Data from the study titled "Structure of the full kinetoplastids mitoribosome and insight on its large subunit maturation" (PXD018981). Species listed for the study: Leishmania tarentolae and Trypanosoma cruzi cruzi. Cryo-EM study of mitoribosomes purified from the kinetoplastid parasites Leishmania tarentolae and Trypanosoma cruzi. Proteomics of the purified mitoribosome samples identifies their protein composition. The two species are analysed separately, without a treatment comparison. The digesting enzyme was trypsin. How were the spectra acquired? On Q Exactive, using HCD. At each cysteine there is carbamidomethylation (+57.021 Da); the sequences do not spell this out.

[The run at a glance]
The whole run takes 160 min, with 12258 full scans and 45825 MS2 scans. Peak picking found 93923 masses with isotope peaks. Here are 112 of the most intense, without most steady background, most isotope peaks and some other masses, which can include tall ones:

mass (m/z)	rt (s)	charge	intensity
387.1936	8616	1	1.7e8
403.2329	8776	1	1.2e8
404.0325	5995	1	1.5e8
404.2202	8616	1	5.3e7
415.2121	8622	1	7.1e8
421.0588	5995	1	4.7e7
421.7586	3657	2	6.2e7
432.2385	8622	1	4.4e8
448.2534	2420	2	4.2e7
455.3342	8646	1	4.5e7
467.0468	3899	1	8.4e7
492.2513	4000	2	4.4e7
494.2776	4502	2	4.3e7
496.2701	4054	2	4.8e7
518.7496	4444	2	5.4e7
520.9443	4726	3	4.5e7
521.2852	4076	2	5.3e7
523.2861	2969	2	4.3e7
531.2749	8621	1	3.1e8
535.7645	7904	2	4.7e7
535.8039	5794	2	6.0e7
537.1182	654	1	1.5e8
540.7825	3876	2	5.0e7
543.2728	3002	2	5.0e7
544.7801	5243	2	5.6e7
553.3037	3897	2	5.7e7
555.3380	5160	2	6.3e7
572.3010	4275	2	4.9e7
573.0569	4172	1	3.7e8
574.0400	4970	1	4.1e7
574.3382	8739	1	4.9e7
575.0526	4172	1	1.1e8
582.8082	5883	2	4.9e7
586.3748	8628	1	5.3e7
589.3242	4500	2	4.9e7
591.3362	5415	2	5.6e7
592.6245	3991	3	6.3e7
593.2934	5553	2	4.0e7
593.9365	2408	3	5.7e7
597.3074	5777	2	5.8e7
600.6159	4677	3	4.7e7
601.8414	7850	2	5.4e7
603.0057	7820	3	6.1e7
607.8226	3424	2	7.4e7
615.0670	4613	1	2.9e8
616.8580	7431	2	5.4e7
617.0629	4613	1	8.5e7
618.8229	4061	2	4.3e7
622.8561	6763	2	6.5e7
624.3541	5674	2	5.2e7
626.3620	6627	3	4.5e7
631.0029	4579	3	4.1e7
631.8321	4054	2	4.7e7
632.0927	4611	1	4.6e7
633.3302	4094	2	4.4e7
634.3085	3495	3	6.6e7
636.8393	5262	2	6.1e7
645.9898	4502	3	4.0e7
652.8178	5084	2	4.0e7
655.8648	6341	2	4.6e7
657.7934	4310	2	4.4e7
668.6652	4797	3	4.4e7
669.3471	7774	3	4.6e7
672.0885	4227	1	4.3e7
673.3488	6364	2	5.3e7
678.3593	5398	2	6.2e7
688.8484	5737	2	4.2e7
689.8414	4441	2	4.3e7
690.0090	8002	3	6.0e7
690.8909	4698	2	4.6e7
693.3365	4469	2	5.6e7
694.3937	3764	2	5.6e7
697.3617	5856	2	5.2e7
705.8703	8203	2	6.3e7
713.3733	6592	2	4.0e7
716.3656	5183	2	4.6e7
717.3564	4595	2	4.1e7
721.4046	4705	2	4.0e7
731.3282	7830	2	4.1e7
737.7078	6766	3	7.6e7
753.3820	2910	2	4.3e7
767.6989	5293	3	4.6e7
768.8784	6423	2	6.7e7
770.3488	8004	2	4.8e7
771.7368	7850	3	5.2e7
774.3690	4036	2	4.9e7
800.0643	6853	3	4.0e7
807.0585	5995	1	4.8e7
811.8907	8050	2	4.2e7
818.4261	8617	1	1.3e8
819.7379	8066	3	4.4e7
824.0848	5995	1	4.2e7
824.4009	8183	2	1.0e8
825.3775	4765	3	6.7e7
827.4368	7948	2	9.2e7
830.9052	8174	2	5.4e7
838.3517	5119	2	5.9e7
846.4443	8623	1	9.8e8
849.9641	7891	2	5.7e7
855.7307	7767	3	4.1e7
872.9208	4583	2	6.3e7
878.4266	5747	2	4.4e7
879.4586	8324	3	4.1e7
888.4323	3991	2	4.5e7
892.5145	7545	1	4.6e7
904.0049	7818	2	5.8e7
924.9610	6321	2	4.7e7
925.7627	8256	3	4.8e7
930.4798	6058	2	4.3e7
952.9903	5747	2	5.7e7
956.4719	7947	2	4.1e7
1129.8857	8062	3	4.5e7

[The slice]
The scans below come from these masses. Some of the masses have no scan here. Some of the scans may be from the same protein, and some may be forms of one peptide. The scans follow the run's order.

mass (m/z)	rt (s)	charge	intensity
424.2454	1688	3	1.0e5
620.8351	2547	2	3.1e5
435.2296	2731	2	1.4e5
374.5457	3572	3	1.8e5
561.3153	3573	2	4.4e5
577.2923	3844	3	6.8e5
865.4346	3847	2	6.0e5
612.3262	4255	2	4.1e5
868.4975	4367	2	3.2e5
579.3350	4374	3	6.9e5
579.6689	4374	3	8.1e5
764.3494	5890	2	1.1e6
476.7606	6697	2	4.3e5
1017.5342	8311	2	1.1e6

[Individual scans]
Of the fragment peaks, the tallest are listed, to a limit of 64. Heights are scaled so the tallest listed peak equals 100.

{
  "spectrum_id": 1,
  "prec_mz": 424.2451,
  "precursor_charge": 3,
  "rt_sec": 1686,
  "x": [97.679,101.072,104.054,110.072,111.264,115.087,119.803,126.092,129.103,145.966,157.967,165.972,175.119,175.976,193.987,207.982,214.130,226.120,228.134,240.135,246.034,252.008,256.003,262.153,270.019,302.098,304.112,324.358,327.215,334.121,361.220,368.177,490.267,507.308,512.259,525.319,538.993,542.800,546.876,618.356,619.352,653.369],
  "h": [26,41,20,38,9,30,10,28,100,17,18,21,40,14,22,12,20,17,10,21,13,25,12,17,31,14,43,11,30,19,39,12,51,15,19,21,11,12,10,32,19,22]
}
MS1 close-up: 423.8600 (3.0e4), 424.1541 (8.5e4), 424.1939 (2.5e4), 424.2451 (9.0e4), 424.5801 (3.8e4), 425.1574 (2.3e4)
Possible sequences:
- GRLPTQKEVSR (confidence 0.99)
Ions assigned: 101.072 (immonium Q), 175.119 (y1), 214.130 (b2), 262.153 (y2), 327.215 (b3), 361.220 (y3), 490.267 (y4), 507.308 (b5-H2O), 525.319 (b5), 618.356 (y5), 653.369 (b6)

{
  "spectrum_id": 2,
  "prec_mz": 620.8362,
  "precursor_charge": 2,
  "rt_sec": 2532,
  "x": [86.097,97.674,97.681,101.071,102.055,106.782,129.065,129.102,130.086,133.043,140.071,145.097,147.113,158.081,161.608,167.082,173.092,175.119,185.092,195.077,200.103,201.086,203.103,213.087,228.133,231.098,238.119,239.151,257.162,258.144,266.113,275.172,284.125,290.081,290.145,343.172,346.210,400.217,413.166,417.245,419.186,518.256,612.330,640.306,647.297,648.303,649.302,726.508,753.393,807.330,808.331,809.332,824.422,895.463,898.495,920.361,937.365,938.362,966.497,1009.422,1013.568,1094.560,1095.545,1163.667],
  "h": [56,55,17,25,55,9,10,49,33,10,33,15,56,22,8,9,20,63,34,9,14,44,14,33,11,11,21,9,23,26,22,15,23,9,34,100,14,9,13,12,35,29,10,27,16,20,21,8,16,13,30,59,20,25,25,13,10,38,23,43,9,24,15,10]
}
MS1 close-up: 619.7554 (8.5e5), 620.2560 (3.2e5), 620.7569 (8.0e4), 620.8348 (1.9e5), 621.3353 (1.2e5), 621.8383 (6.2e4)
Possible sequences:
- RADPEAIAAAQK (confidence 0.99)
Ions assigned: 86.097 (immonium L/I), 101.071 (immonium Q), 102.055 (immonium E), 129.102 (y1-H2O), 130.086 (y1-NH3), 147.113 (y1), 257.162 (y2-H2O), 258.144 (y2-NH3), 275.172 (y2), 284.125 (internal ADP), 343.172 (b3), 346.210 (y3), 400.217 (y4-NH3), 413.166 (internal ADPE), 417.245 (y4), 612.330 (prec-NH3^2), 640.306 (b6), 753.393 (b7), 824.422 (b8), 895.463 (b9), 898.495 (y9), 966.497 (b10), 1094.560 (b11)
Probable second peptide in the scan: ETAECEVEDR (2+, m/z 619.25): 175.119 (y1), 231.098 (b2), 290.145 (y2), 419.186 (y3), 518.256 (y4), 647.297 (y5), 807.330 (y6)

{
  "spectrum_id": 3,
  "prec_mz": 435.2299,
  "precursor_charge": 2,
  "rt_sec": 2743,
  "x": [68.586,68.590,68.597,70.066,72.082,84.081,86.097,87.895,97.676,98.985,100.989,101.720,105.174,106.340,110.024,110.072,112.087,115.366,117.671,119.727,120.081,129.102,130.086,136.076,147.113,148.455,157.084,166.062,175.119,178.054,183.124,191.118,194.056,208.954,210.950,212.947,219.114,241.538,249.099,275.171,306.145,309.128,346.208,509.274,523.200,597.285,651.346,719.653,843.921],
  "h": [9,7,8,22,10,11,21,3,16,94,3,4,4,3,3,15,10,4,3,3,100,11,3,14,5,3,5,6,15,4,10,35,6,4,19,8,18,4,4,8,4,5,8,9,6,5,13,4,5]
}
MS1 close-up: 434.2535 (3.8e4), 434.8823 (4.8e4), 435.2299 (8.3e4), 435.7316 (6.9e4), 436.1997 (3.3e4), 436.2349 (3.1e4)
Possible sequences:
- FAAAYAAGK (confidence 0.99)
Ions assigned: 84.081 (immonium K-NH3), 120.081 (immonium F), 129.102 (y1-H2O), 130.086 (y1-NH3), 136.076 (immonium Y), 147.113 (y1), 191.118 (a2), 219.114 (b2), 275.171 (y3), 306.145 (internal AAY), 346.208 (y4), 509.274 (y5), 651.346 (y7)

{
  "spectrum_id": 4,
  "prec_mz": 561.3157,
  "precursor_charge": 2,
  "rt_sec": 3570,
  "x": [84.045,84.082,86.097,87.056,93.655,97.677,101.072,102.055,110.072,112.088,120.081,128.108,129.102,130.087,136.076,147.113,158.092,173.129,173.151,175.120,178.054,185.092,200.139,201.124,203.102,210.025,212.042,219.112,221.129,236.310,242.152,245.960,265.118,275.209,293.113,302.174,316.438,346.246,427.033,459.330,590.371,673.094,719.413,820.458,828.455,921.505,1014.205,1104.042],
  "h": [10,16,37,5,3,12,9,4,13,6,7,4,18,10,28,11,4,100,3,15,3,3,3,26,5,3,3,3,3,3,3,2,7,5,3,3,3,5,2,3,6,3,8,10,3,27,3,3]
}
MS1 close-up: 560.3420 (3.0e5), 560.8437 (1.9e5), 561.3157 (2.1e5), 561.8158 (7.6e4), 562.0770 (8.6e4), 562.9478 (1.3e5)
Possible sequences:
- SITTEMLAKK (confidence 0.99)
Ions assigned: 84.045 (immonium E-H2O), 84.082 (immonium K-NH3), 86.097 (immonium L/I), 102.055 (immonium E), 129.102 (y1-H2O), 130.087 (y1-NH3), 147.113 (y1), 173.129 (a2), 185.092 (internal TT-H2O), 200.139 (internal AK), 201.124 (b2), 203.102 (internal TT), 275.209 (y2), 302.174 (b3), 346.246 (y3), 459.330 (y4), 590.371 (y5), 719.413 (y6), 820.458 (y7), 921.505 (y8)

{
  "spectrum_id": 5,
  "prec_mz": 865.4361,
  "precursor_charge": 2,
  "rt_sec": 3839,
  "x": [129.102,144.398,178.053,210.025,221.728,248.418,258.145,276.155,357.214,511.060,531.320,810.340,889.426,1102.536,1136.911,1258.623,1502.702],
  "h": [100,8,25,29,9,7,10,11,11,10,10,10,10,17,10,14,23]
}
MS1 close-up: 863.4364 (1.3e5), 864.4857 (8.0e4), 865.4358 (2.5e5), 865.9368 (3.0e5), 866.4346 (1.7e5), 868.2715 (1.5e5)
Possible sequences:
- VKEDGVNVNDEAALEK (confidence 0.90)
Ions assigned: 129.102 (y1-H2O), 258.145 (y2-H2O), 276.155 (y2), 357.214 (b3), 531.320 (y5), 889.426 (y8), 1102.536 (y10), 1258.623 (y12), 1502.702 (y14)

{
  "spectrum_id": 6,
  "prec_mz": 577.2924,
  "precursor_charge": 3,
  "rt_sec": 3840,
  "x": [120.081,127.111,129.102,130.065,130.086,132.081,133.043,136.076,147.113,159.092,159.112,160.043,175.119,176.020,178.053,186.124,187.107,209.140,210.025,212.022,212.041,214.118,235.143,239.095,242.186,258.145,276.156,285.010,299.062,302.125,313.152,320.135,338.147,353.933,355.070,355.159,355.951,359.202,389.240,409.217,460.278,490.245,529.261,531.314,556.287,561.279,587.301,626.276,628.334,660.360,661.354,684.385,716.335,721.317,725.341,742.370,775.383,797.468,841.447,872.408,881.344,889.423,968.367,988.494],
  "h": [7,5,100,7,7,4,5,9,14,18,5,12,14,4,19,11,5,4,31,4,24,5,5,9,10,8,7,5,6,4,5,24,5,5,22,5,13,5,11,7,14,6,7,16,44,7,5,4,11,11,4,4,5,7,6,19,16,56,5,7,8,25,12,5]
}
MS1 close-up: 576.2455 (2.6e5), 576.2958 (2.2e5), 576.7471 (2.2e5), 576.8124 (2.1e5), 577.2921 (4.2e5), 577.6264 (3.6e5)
Same neutral mass as scan 5, at another charge and at about the same time. The peaks in common include scan 5's y2, y5 and y8.
Possible sequences:
- VKEDGVNVNDEAALEK (confidence 0.99)
Ions assigned: 129.102 (y1-H2O), 130.086 (y1-NH3), 147.113 (y1), 258.145 (y2-H2O), 276.156 (y2), 389.240 (y3), 460.278 (y4), 529.261 (b5), 531.314 (y5), 628.334 (b6), 660.360 (y6), 725.341 (b7-NH3), 742.370 (b7), 775.383 (y7), 841.447 (b8), 872.408 (y8-NH3), 889.423 (y8), 988.494 (y9)
Probable second peptide in the scan: WSCCAMSPR (2+, m/z 577.73): 175.119 (y1), 359.202 (y3), 490.245 (y4), 561.279 (y5), 721.317 (y6), 881.344 (y7)

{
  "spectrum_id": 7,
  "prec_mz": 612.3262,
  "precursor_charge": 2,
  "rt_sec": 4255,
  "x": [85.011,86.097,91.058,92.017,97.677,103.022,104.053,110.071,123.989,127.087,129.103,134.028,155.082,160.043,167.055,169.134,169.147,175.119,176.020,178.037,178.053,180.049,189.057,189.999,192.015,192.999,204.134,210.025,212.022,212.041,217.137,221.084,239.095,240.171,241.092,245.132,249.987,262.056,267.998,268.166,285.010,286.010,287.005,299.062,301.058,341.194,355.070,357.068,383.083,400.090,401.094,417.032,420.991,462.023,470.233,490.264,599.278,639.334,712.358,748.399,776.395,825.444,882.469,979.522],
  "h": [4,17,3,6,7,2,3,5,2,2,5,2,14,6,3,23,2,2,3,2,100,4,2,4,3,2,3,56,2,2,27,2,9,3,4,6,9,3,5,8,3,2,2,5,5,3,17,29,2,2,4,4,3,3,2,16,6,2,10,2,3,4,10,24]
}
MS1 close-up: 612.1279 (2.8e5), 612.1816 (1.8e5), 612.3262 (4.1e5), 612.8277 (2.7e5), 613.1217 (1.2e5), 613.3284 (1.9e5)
Possible sequences:
- IMPGILEEHGK (confidence 0.99)
Ions assigned: 86.097 (immonium L/I), 104.053 (immonium M), 110.071 (immonium H), 129.103 (y1-H2O), 204.134 (y2), 217.137 (a2), 245.132 (b2), 268.166 (internal PGI), 341.194 (y3), 470.233 (y4), 490.264 (y9^2), 599.278 (y5), 639.334 (internal PGILEE), 712.358 (y6), 825.444 (y7), 882.469 (y8), 979.522 (y9)

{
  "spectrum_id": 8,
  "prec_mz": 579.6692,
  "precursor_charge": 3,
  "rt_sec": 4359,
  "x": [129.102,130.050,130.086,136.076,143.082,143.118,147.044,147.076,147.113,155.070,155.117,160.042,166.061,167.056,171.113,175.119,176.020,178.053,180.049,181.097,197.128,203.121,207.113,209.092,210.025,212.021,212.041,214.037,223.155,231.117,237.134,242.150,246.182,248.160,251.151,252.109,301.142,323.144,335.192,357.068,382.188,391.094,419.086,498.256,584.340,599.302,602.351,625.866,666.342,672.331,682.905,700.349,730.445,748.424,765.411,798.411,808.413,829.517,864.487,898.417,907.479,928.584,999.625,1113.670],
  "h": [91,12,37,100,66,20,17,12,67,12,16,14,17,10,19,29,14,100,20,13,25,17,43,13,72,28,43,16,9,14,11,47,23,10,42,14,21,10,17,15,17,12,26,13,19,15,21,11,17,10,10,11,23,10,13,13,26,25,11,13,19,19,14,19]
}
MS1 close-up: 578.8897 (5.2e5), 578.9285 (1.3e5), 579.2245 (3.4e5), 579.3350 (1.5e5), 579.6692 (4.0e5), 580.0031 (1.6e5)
Possible sequences:
- AAVMLHNAVVKNELVK picked at isotope +1 (confidence 0.99)
Ions assigned: 129.102 (y1-H2O), 130.086 (y1-NH3), 143.082 (b2), 147.113 (y1), 242.150 (b3), 246.182 (y2), 584.340 (y5-H2O), 602.351 (y5), 625.866 (y11^2), 730.445 (y6), 808.413 (b8), 829.517 (y7), 907.479 (b9), 928.584 (y8), 999.625 (y9), 1113.670 (y10)

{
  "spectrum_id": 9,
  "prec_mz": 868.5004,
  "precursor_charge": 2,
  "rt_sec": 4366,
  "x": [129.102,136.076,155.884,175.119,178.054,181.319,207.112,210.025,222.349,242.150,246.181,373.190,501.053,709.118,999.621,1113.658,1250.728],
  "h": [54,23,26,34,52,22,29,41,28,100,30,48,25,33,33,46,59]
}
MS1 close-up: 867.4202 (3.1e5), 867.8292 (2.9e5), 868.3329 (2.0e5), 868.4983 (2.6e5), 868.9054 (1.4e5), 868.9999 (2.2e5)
Possible sequences:
- AAVMLHNAVVKNELVK (confidence 0.90)
Ions assigned: 129.102 (y1-H2O), 242.150 (b3), 246.181 (y2), 373.190 (b4), 999.621 (y9), 1113.658 (y10), 1250.728 (y11)

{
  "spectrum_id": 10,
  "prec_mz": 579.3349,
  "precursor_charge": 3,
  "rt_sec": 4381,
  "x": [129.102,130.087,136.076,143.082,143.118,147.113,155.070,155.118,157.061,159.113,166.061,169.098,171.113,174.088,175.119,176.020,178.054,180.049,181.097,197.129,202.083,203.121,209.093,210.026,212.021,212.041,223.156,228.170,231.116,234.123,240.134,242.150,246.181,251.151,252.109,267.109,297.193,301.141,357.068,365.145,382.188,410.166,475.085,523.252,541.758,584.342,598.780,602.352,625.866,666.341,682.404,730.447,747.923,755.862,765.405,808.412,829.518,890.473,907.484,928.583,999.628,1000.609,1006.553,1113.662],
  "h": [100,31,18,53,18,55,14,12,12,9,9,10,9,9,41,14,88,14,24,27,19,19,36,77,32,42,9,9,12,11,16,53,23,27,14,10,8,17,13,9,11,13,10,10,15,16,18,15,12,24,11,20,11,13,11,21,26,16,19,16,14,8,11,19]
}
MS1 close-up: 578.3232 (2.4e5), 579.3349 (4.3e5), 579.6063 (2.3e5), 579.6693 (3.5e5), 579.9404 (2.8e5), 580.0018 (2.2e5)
The same neutral mass as scan 9, at another charge and at about the same time. Recurring here: that scan's b3, y2, y9 and y10.
Possible sequences:
- AAVMLHNAVVKNELVK (confidence 0.99)
Ions assigned: 129.102 (y1-H2O), 130.087 (y1-NH3), 143.082 (b2), 147.113 (y1), 228.170 (y2-H2O), 242.150 (b3), 246.181 (y2), 584.342 (y5-H2O), 602.352 (y5), 625.866 (y11^2), 682.404 (y12^2), 730.447 (y6), 747.923 (y13^2), 808.412 (b8), 829.518 (y7), 907.484 (b9), 928.583 (y8), 999.628 (y9), 1006.553 (b10), 1113.662 (y10)

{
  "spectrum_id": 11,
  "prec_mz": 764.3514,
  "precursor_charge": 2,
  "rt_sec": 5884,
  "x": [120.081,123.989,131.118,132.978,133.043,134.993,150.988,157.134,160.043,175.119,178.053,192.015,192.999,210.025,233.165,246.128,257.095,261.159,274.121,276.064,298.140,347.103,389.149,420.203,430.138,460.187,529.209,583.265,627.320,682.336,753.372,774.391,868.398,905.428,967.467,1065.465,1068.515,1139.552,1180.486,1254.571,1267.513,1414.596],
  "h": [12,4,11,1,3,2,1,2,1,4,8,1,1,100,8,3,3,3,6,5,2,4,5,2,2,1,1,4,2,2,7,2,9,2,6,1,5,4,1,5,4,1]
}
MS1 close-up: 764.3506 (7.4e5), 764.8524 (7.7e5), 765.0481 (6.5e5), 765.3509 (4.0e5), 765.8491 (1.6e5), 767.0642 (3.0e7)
Possible sequences:
- LCDATVDAVYGGMR (confidence 0.99)
Ions assigned: 133.043 (immonium C(cam)), 175.119 (y1), 246.128 (a2), 274.121 (b2), 347.103 (internal CDA), 389.149 (b3), 420.203 (y4), 460.187 (b4), 583.265 (y5), 682.336 (y6), 753.372 (y7), 868.398 (y8), 967.467 (y9), 1068.515 (y10), 1139.552 (y11), 1254.571 (y12)

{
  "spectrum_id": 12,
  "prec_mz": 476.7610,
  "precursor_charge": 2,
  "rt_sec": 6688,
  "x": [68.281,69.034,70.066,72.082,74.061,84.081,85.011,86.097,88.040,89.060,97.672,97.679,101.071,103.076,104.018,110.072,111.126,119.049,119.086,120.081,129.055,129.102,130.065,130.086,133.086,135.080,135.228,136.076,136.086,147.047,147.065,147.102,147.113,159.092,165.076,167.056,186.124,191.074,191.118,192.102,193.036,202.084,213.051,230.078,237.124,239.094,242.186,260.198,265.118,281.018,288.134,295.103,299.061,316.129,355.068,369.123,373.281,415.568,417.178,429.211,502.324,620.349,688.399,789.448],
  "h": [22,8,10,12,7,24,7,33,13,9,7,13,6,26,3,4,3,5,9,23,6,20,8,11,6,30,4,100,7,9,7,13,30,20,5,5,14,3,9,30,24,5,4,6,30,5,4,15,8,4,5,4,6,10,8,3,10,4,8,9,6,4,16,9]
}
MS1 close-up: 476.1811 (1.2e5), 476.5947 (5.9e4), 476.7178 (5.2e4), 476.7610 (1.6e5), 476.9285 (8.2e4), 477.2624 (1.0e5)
Possible sequences:
- YTWELLK (confidence 0.99)
Ions assigned: 74.061 (immonium T), 84.081 (immonium K-NH3), 86.097 (immonium L/I), 129.102 (y1-H2O), 130.086 (y1-NH3), 136.076 (immonium Y), 147.113 (y1), 159.092 (immonium W), 237.124 (a2), 242.186 (y2-H2O), 260.198 (y2), 265.118 (b2), 373.281 (y3), 417.178 (internal TWE), 429.211 (internal WEL), 502.324 (y4), 688.399 (y5), 789.448 (y6)

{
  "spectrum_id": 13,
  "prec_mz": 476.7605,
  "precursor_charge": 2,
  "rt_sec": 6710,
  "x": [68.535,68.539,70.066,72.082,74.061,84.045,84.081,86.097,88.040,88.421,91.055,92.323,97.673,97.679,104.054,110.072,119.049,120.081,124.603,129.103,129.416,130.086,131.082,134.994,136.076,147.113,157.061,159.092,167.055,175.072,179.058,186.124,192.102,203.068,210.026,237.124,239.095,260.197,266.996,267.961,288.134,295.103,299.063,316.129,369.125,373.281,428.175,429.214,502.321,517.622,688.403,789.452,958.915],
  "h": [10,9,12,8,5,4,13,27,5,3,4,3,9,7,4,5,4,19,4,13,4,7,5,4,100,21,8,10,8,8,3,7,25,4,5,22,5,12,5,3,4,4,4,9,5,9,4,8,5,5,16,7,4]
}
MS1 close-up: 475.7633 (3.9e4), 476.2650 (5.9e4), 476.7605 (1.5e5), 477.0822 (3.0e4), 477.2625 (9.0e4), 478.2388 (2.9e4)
Same precursor as scan 12 and at about the same time. The peaks in common include that scan's y1, y2, y3, y4, y5 and y6.
Possible sequences:
- YTWELLK (confidence 0.99)
Ions assigned: 74.061 (immonium T), 84.045 (immonium E-H2O), 84.081 (immonium K-NH3), 86.097 (immonium L/I), 129.103 (y1-H2O), 130.086 (y1-NH3), 136.076 (immonium Y), 147.113 (y1), 159.092 (immonium W), 237.124 (a2), 260.197 (y2), 288.134 (internal TW), 316.129 (internal WE), 373.281 (y3), 429.214 (internal WEL), 502.321 (y4), 688.403 (y5), 789.452 (y6)

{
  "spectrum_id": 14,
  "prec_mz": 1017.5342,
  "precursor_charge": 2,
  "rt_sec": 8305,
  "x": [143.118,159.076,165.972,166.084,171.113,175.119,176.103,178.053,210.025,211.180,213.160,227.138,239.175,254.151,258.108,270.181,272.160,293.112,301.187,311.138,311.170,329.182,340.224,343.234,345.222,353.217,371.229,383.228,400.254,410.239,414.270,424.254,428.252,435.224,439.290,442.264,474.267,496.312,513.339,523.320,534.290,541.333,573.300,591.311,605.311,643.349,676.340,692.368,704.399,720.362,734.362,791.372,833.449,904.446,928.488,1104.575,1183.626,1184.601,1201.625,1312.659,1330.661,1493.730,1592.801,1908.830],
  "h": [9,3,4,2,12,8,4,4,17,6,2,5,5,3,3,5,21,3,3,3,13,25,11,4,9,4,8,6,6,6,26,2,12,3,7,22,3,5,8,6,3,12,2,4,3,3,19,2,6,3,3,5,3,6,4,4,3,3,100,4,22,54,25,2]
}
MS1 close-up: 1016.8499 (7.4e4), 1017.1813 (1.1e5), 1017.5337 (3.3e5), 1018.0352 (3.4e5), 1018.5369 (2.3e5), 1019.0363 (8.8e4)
Possible sequences:
- GITGLVYEPSLLDAMEGIR (confidence 0.99)
Ions assigned: 143.118 (a2), 159.076 (internal TG), 171.113 (b2), 175.119 (y1), 213.160 (internal LV), 254.151 (b3-H2O), 270.181 (internal GLV), 272.160 (b3), 293.112 (internal YE), 301.187 (a4), 311.170 (b4-H2O), 329.182 (b4), 345.222 (y3), 371.229 (internal TGLV), 414.270 (a5), 424.254 (b5-H2O), 442.264 (b5), 474.267 (y4), 513.339 (a6), 523.320 (b6-H2O), 541.333 (b6), 605.311 (y5), 676.340 (y6), 704.399 (b7), 791.372 (y7), 833.449 (b8), 904.446 (y8), 1104.575 (y10), 1183.626 (y11-H2O), 1184.601 (y11-NH3), 1201.625 (y11), 1312.659 (y12-H2O), 1330.661 (y12), 1493.730 (y13), 1592.801 (y14)

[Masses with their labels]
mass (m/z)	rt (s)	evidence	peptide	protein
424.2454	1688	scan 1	GRLPTQKEVSR	Uncharacterized protein (A0A640KDN8)
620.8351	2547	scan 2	RADPEAIAAAQK	Citrate synthase (A0A640KJY8)
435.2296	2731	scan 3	FAAAYAAGK	Citrate synthase (A0A640KJY8)
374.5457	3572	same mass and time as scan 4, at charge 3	SITTEMLAKK	Citrate synthase (A0A640KJY8)
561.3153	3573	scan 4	SITTEMLAKK	Citrate synthase (A0A640KJY8)
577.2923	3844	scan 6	VKEDGVNVNDEAALEK	Citrate synthase (A0A640KJY8)
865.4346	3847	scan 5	VKEDGVNVNDEAALEK	Citrate synthase (A0A640KJY8)
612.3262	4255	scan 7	IMPGILEEHGK	Citrate synthase (A0A640KJY8)
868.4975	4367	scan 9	AAVMLHNAVVKNELVK	Uncharacterized protein (A0A640KDN8)
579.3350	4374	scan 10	AAVMLHNAVVKNELVK	Uncharacterized protein (A0A640KDN8)
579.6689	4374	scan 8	AAVMLHNAVVKNELVK picked at isotope +1	Uncharacterized protein (A0A640KDN8)
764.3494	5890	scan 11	LCDATVDAVYGGMR	Citrate synthase (A0A640KJY8)
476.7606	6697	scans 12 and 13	YTWELLK	Citrate synthase (A0A640KJY8)
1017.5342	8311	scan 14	GITGLVYEPSLLDAMEGIR	Citrate synthase (A0A640KJY8)

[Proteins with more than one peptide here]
- Scans 1, 8, 9 and 10: 2 peptides of Uncharacterized protein (LtaPh_1809400, A0A640KDN8). These scans cover residues 201-211 and 242-257 of its 350 residues.
- Scans 2, 3, 4, 5, 6, 7, 11, 12, 13 and 14: 8 peptides of Citrate synthase (LtaPh_1807051, A0A640KJY8). These scans cover residues 52-84, 136-147, 175-183, 315-330, 335-341, 387-397 and 455-464 of its 470 residues.